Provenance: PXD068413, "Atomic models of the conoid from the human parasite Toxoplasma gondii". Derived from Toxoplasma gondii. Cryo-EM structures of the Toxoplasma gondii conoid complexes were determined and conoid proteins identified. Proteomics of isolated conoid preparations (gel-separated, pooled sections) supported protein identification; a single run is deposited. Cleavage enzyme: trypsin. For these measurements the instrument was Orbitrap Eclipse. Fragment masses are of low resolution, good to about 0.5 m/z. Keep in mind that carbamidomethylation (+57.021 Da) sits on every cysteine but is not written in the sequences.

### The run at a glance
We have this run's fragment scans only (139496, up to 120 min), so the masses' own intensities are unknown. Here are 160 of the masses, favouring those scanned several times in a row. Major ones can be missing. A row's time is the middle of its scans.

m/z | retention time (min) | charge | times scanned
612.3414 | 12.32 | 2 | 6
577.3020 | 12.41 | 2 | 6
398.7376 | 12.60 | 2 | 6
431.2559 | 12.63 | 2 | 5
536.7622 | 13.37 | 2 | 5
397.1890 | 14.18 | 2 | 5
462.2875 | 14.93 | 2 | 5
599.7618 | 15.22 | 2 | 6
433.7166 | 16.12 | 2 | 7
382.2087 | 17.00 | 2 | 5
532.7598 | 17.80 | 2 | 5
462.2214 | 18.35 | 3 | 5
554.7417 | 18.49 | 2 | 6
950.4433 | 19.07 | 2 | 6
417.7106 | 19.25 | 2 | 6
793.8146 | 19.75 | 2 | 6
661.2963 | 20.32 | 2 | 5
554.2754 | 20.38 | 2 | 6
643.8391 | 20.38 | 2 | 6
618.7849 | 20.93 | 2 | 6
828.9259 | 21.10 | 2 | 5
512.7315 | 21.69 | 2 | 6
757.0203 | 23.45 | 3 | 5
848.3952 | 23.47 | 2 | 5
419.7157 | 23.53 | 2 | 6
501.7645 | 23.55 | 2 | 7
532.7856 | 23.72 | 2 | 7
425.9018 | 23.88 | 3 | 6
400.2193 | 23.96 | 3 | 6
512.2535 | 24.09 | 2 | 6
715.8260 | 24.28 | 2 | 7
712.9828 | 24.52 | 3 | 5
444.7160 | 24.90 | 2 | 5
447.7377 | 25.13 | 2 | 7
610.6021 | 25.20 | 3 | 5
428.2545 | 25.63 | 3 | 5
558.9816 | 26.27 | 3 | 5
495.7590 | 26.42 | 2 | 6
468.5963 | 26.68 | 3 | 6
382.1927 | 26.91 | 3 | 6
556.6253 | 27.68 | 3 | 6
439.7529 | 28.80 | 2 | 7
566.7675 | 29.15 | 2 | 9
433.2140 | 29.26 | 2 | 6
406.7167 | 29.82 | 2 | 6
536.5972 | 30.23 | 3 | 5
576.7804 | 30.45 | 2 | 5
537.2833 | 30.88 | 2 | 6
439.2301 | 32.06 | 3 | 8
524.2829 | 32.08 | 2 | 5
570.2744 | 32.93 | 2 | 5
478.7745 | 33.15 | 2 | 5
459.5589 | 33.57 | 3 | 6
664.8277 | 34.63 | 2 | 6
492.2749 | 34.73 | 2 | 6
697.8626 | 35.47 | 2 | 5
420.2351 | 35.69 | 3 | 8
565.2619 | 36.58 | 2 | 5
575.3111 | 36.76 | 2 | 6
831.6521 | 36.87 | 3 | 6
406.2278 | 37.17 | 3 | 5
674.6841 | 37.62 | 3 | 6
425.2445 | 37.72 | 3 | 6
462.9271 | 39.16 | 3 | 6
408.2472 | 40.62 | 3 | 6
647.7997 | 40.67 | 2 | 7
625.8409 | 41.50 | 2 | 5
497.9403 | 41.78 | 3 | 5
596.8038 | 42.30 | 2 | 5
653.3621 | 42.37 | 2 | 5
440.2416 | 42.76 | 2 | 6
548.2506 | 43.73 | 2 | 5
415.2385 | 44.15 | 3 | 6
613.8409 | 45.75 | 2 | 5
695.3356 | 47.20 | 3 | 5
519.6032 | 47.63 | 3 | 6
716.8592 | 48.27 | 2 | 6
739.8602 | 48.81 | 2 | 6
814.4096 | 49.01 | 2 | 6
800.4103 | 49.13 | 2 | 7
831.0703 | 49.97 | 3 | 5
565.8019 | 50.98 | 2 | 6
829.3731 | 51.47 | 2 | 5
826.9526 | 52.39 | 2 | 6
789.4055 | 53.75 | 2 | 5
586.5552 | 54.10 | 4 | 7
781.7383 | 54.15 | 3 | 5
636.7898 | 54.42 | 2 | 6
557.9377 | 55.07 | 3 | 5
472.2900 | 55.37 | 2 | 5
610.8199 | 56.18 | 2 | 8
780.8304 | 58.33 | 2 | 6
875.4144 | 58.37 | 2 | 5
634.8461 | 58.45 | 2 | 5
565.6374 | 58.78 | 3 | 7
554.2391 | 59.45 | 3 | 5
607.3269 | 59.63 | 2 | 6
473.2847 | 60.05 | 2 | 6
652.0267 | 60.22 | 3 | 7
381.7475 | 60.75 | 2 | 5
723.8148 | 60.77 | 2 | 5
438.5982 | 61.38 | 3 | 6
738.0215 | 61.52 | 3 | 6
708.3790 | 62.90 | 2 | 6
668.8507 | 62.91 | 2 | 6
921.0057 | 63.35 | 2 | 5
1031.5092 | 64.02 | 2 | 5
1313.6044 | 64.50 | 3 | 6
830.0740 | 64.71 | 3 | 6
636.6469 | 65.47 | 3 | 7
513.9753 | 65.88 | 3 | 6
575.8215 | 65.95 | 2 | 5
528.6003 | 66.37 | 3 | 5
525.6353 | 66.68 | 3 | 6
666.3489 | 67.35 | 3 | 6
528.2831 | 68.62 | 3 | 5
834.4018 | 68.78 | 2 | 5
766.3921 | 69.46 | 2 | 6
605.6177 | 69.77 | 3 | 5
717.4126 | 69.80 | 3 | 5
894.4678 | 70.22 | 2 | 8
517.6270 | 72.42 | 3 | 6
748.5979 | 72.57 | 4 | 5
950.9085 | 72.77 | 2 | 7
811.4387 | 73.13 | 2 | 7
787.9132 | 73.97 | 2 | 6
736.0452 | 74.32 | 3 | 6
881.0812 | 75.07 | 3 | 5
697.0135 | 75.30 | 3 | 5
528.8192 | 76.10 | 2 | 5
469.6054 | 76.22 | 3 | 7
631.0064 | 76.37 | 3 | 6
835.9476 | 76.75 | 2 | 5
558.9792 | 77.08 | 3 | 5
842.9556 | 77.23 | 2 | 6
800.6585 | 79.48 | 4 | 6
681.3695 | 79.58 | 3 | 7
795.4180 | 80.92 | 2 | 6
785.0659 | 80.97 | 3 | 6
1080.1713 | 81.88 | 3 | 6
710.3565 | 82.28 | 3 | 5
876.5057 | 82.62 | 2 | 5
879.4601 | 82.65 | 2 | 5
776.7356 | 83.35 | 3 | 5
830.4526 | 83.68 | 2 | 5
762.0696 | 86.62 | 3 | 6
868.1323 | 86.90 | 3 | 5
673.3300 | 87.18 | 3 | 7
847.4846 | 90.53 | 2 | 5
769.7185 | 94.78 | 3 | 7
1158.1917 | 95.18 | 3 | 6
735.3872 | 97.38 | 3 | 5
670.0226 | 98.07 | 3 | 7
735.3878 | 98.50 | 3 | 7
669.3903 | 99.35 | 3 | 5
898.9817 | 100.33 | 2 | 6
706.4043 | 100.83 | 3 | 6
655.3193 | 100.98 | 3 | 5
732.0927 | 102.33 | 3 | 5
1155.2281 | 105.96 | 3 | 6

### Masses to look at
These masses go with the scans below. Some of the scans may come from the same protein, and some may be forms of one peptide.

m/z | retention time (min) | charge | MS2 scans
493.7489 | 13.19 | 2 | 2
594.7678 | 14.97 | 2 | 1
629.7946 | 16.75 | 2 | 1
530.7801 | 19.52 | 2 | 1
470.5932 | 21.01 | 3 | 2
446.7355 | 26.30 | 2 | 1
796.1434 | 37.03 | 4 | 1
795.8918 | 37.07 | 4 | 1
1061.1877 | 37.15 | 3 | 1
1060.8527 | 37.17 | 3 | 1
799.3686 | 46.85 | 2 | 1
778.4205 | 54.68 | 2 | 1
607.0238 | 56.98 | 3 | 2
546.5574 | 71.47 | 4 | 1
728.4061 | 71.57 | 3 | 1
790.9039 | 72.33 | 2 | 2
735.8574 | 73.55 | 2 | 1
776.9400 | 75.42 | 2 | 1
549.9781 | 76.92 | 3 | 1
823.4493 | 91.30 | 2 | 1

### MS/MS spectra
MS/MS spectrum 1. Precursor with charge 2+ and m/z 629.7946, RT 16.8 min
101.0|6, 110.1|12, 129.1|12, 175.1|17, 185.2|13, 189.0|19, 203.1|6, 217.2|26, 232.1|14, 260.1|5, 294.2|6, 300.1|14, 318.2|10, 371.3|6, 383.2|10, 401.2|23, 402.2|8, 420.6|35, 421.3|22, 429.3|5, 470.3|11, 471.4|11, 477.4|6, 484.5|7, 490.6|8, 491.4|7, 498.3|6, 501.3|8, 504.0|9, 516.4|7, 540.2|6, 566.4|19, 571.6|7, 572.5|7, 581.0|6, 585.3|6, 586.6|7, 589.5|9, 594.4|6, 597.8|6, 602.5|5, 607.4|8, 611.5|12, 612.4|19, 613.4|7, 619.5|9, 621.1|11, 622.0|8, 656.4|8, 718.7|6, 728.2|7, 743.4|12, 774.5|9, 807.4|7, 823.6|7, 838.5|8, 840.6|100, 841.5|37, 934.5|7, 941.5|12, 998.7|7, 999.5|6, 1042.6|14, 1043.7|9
Peak identities:
175.1 y1
383.2 y3
470.3 y4
656.4 y5
743.4 y6
840.6 y7
420.6 y7^2
941.5 y8
471.4 y8^2
1042.6 y9
217.2 b2
318.2 b3
516.4 b5
294.2 y2-H2O
300.1 b3-H2O
401.2 b4-H2O
498.3 b5-H2O
585.3 b6-H2O
189.0 a2
621.1 precursor-H2O^2
110.1 H immonium
841.5 y7 iso1
1043.7 y9 iso1
What it could be:
1) SETTPSWSAHR, 0.99

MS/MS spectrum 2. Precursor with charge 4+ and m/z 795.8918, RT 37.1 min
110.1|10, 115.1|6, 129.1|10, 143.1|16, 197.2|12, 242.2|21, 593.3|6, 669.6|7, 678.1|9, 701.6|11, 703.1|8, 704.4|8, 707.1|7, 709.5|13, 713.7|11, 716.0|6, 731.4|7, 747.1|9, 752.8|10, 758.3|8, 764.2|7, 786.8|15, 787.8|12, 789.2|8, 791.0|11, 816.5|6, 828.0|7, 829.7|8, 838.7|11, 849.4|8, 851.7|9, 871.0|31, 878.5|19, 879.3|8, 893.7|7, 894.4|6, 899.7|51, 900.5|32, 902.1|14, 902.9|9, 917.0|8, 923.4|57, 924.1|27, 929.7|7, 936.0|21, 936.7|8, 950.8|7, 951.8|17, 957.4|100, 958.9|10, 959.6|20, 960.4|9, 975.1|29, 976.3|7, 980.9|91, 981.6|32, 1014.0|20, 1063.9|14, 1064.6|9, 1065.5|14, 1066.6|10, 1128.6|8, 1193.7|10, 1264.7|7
Peak identities:
197.2 y3^2
593.3 y5
936.7 y8
1065.5 y9
1193.7 y10
701.6 y12^2
828.0 y22^3
851.7 y23^3
899.7 y25^3
923.4 y26^3
980.9 y28^3
143.1 b2
242.2 b3
958.9 b20^2
704.4 y6-NH3
1064.6 b12-NH3
115.1 a2
110.1 H immonium
1066.6 y9 iso1
What it could be:
1) AAVATASGAQRPAEANEALHAQEQSQSLM[Oxidation]AR, 0.98

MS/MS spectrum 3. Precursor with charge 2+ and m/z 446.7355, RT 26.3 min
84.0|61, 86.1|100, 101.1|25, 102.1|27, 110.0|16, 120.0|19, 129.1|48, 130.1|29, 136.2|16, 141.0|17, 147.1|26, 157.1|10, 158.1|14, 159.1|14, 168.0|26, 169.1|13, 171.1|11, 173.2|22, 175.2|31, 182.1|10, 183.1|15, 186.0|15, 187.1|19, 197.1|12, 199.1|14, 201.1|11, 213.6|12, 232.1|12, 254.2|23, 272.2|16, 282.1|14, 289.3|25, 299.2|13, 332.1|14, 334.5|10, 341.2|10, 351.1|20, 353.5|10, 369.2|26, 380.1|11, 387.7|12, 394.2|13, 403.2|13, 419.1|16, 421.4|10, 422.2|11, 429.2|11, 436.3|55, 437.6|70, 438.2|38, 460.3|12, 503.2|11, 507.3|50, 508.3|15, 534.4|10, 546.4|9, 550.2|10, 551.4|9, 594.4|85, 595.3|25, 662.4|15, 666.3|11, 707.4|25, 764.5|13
Peak identities:
175.2 y1
232.1 y2
289.3 y3
436.3 y4
507.3 y5
254.2 y5^2
594.4 y6
707.4 y7
764.5 y8
186.0 b2
299.2 b3
272.2 y3-NH3
168.0 b2-H2O
282.1 b3-NH3
369.2 b4-NH3
101.1 a1
158.1 a2 or y1-NH3
437.6 precursor-H2O^2
86.1 L/I immonium
120.0 F immonium
508.3 y5 iso1
595.3 y6 iso1
What it could be:
1) QGLSAFGGR, 0.99

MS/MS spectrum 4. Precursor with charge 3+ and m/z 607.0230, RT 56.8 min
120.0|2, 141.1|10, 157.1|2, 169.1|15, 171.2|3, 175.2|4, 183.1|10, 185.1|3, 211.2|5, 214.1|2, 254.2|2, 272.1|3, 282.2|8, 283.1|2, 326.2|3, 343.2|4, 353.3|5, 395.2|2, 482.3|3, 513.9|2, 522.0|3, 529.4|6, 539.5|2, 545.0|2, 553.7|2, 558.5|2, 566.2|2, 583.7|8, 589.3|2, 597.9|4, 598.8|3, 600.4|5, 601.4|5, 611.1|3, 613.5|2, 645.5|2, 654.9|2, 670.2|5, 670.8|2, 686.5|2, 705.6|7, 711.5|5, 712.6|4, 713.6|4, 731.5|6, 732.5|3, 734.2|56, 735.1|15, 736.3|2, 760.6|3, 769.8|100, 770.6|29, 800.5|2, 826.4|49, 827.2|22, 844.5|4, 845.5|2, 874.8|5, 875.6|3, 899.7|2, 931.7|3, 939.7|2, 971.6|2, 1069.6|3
Peak identities:
175.2 y1
343.2 y3
529.4 y5
600.4 y6
713.6 y7
800.5 y8
1069.6 y11
613.5 y12^2
670.2 y13^2
705.6 y14^2
734.2 y15^2
769.8 y16^2
826.4 y17^2
169.1 b2
282.2 b3
353.3 b4
553.7 b12^2
157.1 y1-H2O
326.2 y3-NH3
141.1 a2
254.2 a3
What it could be:
1) APIAGALRPATSLASVPAR, 0.99

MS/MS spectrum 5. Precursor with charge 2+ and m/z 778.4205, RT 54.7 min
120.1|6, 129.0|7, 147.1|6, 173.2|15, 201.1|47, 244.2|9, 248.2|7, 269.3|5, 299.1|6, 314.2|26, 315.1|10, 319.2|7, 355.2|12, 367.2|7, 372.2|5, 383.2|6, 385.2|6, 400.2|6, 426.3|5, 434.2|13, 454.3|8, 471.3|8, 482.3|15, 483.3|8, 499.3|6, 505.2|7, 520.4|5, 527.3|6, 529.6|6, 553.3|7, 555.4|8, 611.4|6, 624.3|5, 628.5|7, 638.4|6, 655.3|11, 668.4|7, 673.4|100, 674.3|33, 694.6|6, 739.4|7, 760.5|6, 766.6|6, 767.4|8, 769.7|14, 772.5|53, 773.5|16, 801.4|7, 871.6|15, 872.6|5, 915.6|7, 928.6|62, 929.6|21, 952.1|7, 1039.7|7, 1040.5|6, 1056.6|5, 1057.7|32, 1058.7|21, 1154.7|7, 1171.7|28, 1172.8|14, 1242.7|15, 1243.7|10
Peak identities:
147.1 y1
248.2 y2
319.2 y3
434.2 y4
505.2 y5
673.4 y7
772.5 y8
871.6 y9
928.6 y10
1057.7 y11
529.6 y11^2
1171.7 y12
1242.7 y13
201.1 b2
314.2 b3
385.2 b4
499.3 b5
628.5 b6
655.3 y7-H2O
1039.7 y11-H2O
1154.7 y12-NH3
367.2 b4-H2O
482.3 b5-NH3
611.4 b6-NH3
668.4 b7-NH3
766.6 b8-H2O
767.4 b8-NH3
173.2 a2
471.3 a5
769.7 precursor-H2O^2
674.3 y7 iso1
773.5 y8 iso1
872.6 y9 iso1
929.6 y10 iso1
1058.7 y11 iso1
1172.8 y12 iso1
1243.7 y13 iso1
What it could be:
1) SLLANEGVVPAADATK, 0.99

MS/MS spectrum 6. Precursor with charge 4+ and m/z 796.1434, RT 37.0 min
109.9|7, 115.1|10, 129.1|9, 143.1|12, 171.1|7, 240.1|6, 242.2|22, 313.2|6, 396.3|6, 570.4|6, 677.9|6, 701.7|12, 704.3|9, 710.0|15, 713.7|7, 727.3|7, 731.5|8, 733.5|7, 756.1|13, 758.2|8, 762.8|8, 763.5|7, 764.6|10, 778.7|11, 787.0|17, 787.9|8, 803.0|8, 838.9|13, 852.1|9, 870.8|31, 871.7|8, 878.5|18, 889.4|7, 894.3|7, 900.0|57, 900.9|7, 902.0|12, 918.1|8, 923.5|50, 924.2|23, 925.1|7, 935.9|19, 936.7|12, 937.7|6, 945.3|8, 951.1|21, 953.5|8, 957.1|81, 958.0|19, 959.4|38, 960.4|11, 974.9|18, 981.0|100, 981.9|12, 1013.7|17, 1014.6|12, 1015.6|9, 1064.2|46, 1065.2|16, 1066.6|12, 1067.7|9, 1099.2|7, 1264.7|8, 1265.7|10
Peak identities:
701.7 y12^2
758.2 y13^2
1099.2 y20^2
870.8 y24^3
923.5 y26^3
957.1 y27^3
1013.7 y29^3
143.1 b2
242.2 b3
313.2 b4
959.4 b20^2
704.3 y6-NH3
396.3 b5-H2O
115.1 a2
109.9 H immonium
What it could be:
1) AAVATASGAQRPAEANEALHAQEQSQSLM[Oxidation]AR at M+1, 0.85

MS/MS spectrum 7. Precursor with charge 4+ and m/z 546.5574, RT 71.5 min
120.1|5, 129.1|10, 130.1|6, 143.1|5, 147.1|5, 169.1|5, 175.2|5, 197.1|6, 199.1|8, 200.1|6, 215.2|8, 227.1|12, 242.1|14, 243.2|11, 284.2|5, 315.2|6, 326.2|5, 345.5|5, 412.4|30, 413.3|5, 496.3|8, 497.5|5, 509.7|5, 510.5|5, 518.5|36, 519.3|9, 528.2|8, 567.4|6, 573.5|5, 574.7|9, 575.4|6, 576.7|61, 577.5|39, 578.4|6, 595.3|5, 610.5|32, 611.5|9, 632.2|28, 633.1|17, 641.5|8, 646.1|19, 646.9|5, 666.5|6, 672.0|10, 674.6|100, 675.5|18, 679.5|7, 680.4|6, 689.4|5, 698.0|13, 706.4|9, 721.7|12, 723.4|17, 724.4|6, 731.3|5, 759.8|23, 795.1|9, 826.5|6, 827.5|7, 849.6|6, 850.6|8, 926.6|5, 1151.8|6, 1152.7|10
Peak identities:
175.2 y1
412.4 y6^2
610.5 y10^2
646.1 y11^2
674.6 y12^2
759.8 y14^2
795.1 y15^2
496.3 b5
595.3 b6
666.5 b7
723.4 b8
518.5 b12^2
706.4 b8-NH3
672.0 b15-H2O^2
129.1 a2
574.7 b13^2 or y9^2
724.4 b8 iso1
What it could be:
1) VGPNQVAGLGAAIPDLREHLR, 0.99

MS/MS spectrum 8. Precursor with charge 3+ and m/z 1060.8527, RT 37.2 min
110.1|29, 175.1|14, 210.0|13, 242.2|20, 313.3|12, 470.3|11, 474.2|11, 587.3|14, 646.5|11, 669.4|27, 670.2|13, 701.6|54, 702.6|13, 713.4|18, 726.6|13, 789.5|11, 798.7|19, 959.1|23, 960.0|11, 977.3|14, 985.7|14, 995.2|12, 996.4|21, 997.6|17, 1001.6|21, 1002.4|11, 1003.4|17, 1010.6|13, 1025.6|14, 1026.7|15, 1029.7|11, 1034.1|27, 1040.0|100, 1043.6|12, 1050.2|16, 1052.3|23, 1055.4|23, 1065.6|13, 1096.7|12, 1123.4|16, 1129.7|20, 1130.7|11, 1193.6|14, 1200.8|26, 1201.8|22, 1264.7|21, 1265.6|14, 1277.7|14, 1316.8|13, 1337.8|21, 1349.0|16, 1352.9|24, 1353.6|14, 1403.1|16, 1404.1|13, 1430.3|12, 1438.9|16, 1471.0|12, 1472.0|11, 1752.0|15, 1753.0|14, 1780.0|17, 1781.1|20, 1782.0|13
The same neutral mass as scan 2, in a different charge state and at about the same time. Shared peaks include that scan's b3, b20^2, y9, y10 and y12^2.
Peak identities:
175.1 y1
1065.6 y9
1193.6 y10
1264.7 y11
701.6 y12^2
1349.0 y25^2
242.2 b3
313.3 b4
1352.9 b15
798.7 b17^2
1780.0 b19
959.1 b20^2
1123.4 b23^2
789.5 b17-H2O^2
985.7 b21-H2O^2
110.1 H immonium
1265.6 y11 iso1
1781.1 b19 iso1
What it could be:
1) AAVATASGAQRPAEANEALHAQEQSQSLM[Oxidation]AR, 0.90

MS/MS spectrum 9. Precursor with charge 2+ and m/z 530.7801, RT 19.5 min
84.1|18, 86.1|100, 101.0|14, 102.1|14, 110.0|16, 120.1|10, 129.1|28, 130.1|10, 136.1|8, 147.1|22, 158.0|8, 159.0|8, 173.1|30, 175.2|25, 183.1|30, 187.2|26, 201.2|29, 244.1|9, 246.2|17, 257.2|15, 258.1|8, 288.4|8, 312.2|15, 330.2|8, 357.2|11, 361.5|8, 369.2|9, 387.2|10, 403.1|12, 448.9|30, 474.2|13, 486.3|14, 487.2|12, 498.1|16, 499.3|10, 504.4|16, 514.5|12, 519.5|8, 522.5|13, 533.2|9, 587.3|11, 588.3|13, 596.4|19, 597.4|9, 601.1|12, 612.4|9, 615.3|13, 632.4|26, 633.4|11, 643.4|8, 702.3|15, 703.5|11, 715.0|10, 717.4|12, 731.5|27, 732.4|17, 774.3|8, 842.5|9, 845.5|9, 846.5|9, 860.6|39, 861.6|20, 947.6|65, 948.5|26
Peak identities:
147.1 y1
246.2 y2
504.4 y4
632.4 y5
731.5 y6
860.6 y7
947.6 y8
201.2 b2
330.2 b3
486.3 y4-H2O
615.3 y5-NH3
842.5 y7-H2O
183.1 b2-H2O
312.2 b3-H2O
173.1 a2
633.4 y5 iso1
861.6 y7 iso1
948.5 y8 iso1
What it could be:
1) LSEVQEEVK, 0.99

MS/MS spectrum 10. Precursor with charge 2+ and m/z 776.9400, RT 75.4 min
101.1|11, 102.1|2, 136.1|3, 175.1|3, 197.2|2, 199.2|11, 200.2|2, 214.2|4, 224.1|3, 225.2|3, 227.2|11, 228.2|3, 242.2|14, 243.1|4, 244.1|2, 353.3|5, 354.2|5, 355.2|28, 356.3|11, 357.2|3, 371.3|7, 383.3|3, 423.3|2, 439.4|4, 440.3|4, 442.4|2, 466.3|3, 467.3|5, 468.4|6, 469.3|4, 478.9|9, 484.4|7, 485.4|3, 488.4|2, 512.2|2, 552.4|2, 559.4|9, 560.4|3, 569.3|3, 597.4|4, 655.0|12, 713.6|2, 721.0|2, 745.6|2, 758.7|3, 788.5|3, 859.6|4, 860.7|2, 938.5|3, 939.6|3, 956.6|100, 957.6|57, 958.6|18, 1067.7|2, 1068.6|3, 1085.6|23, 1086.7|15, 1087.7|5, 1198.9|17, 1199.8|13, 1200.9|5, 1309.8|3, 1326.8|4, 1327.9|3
Peak identities:
175.1 y1
488.4 y4
559.4 y5
788.5 y7
859.6 y8
956.6 y9
478.9 y9^2
1085.6 y10
1198.9 y11
1326.8 y12
227.2 b2
355.2 b3
468.4 b4
597.4 b5
938.5 y9-H2O
939.6 y9-NH3
1067.7 y10-H2O
1068.6 y10-NH3
1309.8 y12-NH3
655.0 y12-H2O^2
199.2 a2
569.3 a5
560.4 y5 iso1
860.7 y8 iso1
957.6 y9 iso1
1086.7 y10 iso1
1199.8 y11 iso1
1327.9 y12 iso1
What it could be:
1) LLQLEPANDASLLR, 0.99

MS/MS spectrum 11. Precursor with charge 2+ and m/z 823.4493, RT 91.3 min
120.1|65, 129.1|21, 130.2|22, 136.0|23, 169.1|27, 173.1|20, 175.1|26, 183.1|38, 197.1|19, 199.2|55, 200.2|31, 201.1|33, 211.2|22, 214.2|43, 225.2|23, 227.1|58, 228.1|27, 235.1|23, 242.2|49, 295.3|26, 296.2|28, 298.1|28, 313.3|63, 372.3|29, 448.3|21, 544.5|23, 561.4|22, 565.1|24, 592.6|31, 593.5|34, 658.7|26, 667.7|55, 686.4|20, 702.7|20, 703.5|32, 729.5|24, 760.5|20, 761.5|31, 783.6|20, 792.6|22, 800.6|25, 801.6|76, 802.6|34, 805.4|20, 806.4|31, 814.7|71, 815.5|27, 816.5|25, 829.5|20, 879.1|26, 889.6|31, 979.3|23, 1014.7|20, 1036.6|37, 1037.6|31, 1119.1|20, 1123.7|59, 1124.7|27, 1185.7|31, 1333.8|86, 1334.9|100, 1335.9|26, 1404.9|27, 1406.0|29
Peak identities:
175.1 y1
448.3 y4
561.4 y5
761.5 y7
889.6 y8
1036.6 y9
1123.7 y10
1333.8 y12
667.7 y12^2
1404.9 y13
242.2 b2
313.3 b3
372.3 y7-H2O^2
658.7 y12-H2O^2
225.2 b2-NH3
295.3 b3-H2O
296.2 b3-NH3
593.5 b6-NH3
729.5 a7
214.2 a2 or y2-H2O
814.7 precursor-H2O^2
120.1 F immonium
1037.6 y9 iso1
1124.7 y10 iso1
What it could be:
1) QLAPLSFQSLLESGR, 0.99

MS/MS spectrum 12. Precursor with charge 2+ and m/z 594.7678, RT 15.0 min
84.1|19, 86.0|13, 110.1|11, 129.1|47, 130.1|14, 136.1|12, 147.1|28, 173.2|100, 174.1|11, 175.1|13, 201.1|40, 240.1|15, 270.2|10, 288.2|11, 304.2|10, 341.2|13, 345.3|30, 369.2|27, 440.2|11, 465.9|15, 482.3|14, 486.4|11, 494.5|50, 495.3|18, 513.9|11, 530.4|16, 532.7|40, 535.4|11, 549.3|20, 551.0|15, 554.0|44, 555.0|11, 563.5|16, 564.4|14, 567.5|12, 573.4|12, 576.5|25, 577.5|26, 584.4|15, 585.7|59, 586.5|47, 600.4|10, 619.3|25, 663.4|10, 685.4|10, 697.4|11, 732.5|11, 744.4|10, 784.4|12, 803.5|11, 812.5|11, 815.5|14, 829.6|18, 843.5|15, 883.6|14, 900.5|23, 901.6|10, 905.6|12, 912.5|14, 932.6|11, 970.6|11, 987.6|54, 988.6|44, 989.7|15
Peak identities:
147.1 y1
345.3 y3
732.5 y6
829.6 y7
465.9 y8^2
530.4 y9^2
129.1 y1-H2O
912.5 y8-H2O
697.4 b6-H2O
585.7 precursor-H2O^2
What it could be:
1) EETPEEETPK, 0.85

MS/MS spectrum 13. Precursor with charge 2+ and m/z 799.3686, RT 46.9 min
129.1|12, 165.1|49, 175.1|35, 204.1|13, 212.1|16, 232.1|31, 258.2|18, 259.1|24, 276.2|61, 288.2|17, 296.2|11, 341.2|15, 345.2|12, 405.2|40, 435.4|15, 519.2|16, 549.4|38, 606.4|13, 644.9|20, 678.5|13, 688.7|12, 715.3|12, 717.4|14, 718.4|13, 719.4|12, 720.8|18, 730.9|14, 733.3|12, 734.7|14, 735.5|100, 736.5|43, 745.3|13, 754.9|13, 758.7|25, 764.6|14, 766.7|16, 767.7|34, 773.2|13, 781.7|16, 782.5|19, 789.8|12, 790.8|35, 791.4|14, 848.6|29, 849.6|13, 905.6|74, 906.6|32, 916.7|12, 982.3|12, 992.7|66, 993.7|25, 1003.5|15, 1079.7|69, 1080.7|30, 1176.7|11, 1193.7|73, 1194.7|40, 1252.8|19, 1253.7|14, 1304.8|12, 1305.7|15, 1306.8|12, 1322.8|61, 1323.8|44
Peak identities:
175.1 y1
288.2 y2
435.4 y3
549.4 y4
678.5 y5
735.5 y6
848.6 y7
905.6 y8
992.7 y9
1079.7 y10
1193.7 y11
1322.8 y12
276.2 b2
405.2 b3
519.2 b4
606.4 b5
1176.7 y11-NH3
1304.8 y12-H2O
1305.7 y12-NH3
258.2 b2-H2O
259.1 b2-NH3
733.3 b7-NH3
790.8 precursor-H2O^2
736.5 y6 iso1
849.6 y7 iso1
906.6 y8 iso1
993.7 y9 iso1
1080.7 y10 iso1
1194.7 y11 iso1
1306.8 y12-NH3 iso1
1323.8 y12 iso1
What it could be:
1) M[Oxidation]QENSSGLGENFIR, 0.99

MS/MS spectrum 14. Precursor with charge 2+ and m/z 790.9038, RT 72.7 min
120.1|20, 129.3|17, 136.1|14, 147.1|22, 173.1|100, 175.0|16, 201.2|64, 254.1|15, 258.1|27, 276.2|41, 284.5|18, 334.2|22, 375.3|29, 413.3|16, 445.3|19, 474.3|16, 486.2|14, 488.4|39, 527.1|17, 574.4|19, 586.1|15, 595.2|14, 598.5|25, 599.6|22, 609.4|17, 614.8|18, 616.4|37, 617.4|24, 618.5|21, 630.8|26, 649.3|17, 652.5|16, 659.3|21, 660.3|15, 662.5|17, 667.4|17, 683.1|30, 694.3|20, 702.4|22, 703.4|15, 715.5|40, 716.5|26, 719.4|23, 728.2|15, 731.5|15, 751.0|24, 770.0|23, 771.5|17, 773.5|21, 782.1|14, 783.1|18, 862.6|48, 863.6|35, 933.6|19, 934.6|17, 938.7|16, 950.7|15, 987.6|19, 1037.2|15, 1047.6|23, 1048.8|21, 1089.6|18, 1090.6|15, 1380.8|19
Peak identities:
147.1 y1
276.2 y2
375.3 y3
488.4 y4
616.4 y5
715.5 y6
862.6 y7
933.6 y8
1047.6 y9
1380.8 y12
201.2 b2
719.4 b7
598.5 y5-H2O
702.4 b7-NH3
173.1 a2
782.1 precursor-H2O^2
120.1 F immonium
What it could be:
1) TVADM[Oxidation]NAFVQLVEK, 0.99

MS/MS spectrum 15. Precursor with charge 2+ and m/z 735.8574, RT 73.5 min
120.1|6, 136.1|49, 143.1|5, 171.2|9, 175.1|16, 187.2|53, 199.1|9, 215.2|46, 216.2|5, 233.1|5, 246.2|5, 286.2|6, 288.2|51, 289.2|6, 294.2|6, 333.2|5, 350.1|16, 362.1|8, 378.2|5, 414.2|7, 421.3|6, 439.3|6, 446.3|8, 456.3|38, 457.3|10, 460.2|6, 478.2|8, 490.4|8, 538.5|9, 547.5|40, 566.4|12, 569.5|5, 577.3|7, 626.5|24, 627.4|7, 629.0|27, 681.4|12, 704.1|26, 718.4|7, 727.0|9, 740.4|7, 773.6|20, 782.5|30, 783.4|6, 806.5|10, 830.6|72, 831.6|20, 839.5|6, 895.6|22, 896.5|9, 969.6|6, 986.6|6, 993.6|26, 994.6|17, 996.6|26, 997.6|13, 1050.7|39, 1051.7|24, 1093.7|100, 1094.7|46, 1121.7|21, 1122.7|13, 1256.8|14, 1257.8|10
Peak identities:
246.2 y2
456.3 y4
569.5 y5
626.5 y6
773.6 y7
830.6 y8
993.6 y9
1050.7 y10
1121.7 y11
350.1 b3
421.3 b4
478.2 b5
439.3 y4-NH3
460.2 b5-H2O
175.1 a2 or y1
727.0 precursor-H2O^2
120.1 F immonium
136.1 Y immonium
457.3 y4 iso1
627.4 y6 iso1
831.6 y8 iso1
994.6 y9 iso1
1051.7 y10 iso1
1122.7 y11 iso1
What it could be:
1) SDM[Oxidation]AGYGFGLPLAR, 0.99

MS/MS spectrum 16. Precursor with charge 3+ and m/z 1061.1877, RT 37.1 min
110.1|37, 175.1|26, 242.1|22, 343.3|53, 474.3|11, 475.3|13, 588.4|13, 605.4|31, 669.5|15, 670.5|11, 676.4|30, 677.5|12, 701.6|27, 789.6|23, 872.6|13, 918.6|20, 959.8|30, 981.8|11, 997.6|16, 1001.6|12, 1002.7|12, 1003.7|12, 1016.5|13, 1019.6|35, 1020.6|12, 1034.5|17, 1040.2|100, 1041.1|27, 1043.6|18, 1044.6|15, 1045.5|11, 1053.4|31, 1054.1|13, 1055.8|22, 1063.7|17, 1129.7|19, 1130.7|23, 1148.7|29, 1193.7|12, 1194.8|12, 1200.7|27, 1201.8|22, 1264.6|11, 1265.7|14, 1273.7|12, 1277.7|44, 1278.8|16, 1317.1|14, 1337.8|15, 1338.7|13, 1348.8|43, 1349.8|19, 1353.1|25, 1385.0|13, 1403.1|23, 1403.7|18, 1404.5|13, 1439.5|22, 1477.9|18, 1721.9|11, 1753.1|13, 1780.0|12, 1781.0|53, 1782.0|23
Peak identities:
175.1 y1
1193.7 y10
1264.6 y11
701.6 y12^2
1348.8 y25^2
242.1 b3
1780.0 b19
1063.7 b12-H2O
789.6 b17-H2O^2
110.1 H immonium
What it could be:
1) AAVATASGAQRPAEANEALHAQEQSQSLM[Oxidation]AR at M+1, 0.30

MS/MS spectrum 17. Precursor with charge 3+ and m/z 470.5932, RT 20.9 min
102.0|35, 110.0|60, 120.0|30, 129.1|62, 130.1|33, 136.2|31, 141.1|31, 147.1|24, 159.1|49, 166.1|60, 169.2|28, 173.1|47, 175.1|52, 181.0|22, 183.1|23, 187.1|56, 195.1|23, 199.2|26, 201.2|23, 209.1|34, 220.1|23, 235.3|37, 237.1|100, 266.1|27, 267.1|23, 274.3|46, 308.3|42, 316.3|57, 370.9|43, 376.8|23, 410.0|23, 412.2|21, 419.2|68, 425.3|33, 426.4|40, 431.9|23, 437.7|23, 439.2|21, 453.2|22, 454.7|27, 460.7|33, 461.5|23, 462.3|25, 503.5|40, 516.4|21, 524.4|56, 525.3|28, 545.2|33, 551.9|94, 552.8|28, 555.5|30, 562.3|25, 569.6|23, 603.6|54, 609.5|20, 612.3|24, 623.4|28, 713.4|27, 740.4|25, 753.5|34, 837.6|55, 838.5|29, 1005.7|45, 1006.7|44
Peak identities:
175.1 y1
274.3 y2
516.4 y4
603.6 y5
740.4 y6
370.9 y6^2
837.6 y7
419.2 y7^2
454.7 y8^2
1005.7 y9
503.5 y9^2
551.9 y10^2
437.7 y12^3
237.1 b2
308.3 b3
609.5 b12-H2O^2
209.1 a2
110.0 H immonium
838.5 y7 iso1
What it could be:
1) VHAPPAPHSIEVR, 0.99

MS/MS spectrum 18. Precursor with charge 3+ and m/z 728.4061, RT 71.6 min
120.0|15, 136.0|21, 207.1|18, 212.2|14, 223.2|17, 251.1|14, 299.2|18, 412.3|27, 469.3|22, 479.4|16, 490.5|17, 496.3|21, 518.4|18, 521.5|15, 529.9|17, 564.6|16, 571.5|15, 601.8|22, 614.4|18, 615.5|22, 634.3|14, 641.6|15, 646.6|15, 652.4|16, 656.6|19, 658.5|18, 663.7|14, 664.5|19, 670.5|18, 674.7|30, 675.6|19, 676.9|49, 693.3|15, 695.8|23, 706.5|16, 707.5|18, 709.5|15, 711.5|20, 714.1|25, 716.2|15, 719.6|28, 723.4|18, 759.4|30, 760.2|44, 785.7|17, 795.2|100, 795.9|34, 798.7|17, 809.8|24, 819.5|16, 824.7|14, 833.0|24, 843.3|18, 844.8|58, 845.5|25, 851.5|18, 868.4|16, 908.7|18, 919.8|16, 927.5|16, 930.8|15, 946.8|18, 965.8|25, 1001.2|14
The same neutral mass as scan 7, at another charge and at about the same time. The peaks in common include that scan's b5, b8, y12^2, y14^2 and y15^2.
Peak identities:
674.7 y12^2
759.4 y14^2
795.2 y15^2
844.8 y16^2
908.7 y17^2
965.8 y18^2
496.3 b5
723.4 b8
819.5 b9-NH3
518.4 b12^2 or y8^2
What it could be:
1) VGPNQVAGLGAAIPDLREHLR, 0.99

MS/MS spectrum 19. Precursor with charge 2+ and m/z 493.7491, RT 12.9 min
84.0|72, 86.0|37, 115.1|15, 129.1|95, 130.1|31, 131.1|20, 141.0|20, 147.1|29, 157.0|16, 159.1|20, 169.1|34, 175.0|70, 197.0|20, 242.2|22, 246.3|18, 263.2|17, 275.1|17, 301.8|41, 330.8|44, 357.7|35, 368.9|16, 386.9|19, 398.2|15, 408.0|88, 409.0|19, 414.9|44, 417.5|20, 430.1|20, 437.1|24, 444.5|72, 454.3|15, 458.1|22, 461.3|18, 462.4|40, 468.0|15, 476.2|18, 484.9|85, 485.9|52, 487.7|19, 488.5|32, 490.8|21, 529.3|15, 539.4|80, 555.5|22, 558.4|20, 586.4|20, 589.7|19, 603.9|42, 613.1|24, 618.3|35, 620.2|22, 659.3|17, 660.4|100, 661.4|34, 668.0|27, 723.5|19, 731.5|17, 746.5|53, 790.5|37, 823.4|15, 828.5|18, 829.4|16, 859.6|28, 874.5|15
Peak identities:
175.0 y1
462.4 y4
660.4 y6
330.8 y6^2
731.5 y7
828.5 y8
414.9 y8^2
159.1 b2
141.0 b2-H2O
484.9 precursor-H2O^2
661.4 y6 iso1
What it could be:
1) GTPAPTSAER, 0.99

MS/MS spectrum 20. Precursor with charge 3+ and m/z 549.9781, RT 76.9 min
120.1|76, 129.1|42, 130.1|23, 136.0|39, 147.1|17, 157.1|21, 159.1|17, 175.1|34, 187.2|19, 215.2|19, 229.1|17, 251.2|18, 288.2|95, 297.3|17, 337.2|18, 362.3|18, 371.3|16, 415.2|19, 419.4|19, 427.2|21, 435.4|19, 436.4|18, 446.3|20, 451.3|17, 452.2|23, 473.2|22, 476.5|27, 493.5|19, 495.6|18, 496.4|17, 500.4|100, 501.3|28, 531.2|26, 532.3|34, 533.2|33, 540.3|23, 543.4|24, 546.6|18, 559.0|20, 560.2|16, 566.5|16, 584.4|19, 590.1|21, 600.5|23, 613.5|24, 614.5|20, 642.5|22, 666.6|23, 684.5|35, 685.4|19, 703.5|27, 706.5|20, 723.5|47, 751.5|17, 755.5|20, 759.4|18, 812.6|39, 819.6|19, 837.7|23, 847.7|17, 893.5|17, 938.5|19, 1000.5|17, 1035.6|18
Peak identities:
175.1 y1
288.2 y2
500.4 y4
613.5 y5
684.5 y6
755.5 y7
812.6 y8
723.5 b8
362.3 b8^2
893.5 b10
1035.6 b12
129.1 a2
157.1 b2 or y1-H2O
666.6 b7 or y6-H2O
501.3 y4 iso1
685.4 y6 iso1
What it could be:
1) VGPNQVAGLGAAIPDLR, 0.99

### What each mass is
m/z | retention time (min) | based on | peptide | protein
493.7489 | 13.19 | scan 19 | GTPAPTSAER | Uncharacterized protein (A0A7J6KAI4)
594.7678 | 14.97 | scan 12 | EETPEEETPK | Uncharacterized protein (A0A7J6KAI4)
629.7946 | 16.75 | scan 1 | SETTPSWSAHR | Protein-serine/threonine kinase (A0A125YPJ8)
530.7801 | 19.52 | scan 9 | LSEVQEEVK | Uncharacterized protein (A0A7J6KAI4)
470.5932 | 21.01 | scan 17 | VHAPPAPHSIEVR | Uncharacterized protein (A0A7J6KAI4)
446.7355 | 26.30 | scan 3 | QGLSAFGGR | Uncharacterized protein (A0A7J6KAI4)
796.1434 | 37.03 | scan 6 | AAVATASGAQRPAEANEALHAQEQSQSLM[Oxidation]AR at M+1 | Uncharacterized protein (A0A7J6KAI4)
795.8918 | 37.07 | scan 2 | AAVATASGAQRPAEANEALHAQEQSQSLM[Oxidation]AR | Uncharacterized protein (A0A7J6KAI4)
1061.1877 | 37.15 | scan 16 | AAVATASGAQRPAEANEALHAQEQSQSLM[Oxidation]AR at M+1 (only a guess) | Uncharacterized protein (A0A7J6KAI4), if the peptide is right
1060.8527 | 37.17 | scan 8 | AAVATASGAQRPAEANEALHAQEQSQSLM[Oxidation]AR | Uncharacterized protein (A0A7J6KAI4)
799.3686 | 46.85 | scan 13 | M[Oxidation]QENSSGLGENFIR | Protein-serine/threonine kinase (A0A125YPJ8)
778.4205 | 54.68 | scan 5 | SLLANEGVVPAADATK | Uncharacterized protein (A0A7J6KAI4)
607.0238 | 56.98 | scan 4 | APIAGALRPATSLASVPAR | Uncharacterized protein (A0A7J6KAI4)
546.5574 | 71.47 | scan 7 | VGPNQVAGLGAAIPDLREHLR | Uncharacterized protein (A0A7J6KAI4)
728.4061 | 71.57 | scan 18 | VGPNQVAGLGAAIPDLREHLR | Uncharacterized protein (A0A7J6KAI4)
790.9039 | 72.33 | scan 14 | TVADM[Oxidation]NAFVQLVEK | Protein-serine/threonine kinase (A0A125YPJ8)
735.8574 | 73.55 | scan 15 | SDM[Oxidation]AGYGFGLPLAR | Protein-serine/threonine kinase (A0A125YPJ8)
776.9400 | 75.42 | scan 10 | LLQLEPANDASLLR | Protein-serine/threonine kinase (A0A125YPJ8)
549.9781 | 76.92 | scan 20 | VGPNQVAGLGAAIPDLR | Uncharacterized protein (A0A7J6KAI4)
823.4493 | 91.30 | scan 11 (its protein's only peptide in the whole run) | QLAPLSFQSLLESGR | Pentatricopeptide repeat domain-containing protein (S8F3V9) (rests on one peptide)

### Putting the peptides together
- Scans 1, 10, 13, 14 and 15: 5 peptides of Protein-serine/threonine kinase (TGME49_318560, A0A125YPJ8). These scans cover residues 59-69, 109-122, 177-190 and 389-416 of its 468 residues.
- Scans 2, 3, 4, 5, 6, 7, 8, 9, 12, 17, 18, 19 and 20: 10 peptides of Uncharacterized protein (TGRH88_023830, A0A7J6KAI4). These scans cover residues 100-118, 151-163, 199-219, 276-294, 321-376 and 585-594 of its 612 residues. Scan 16 may belong here too.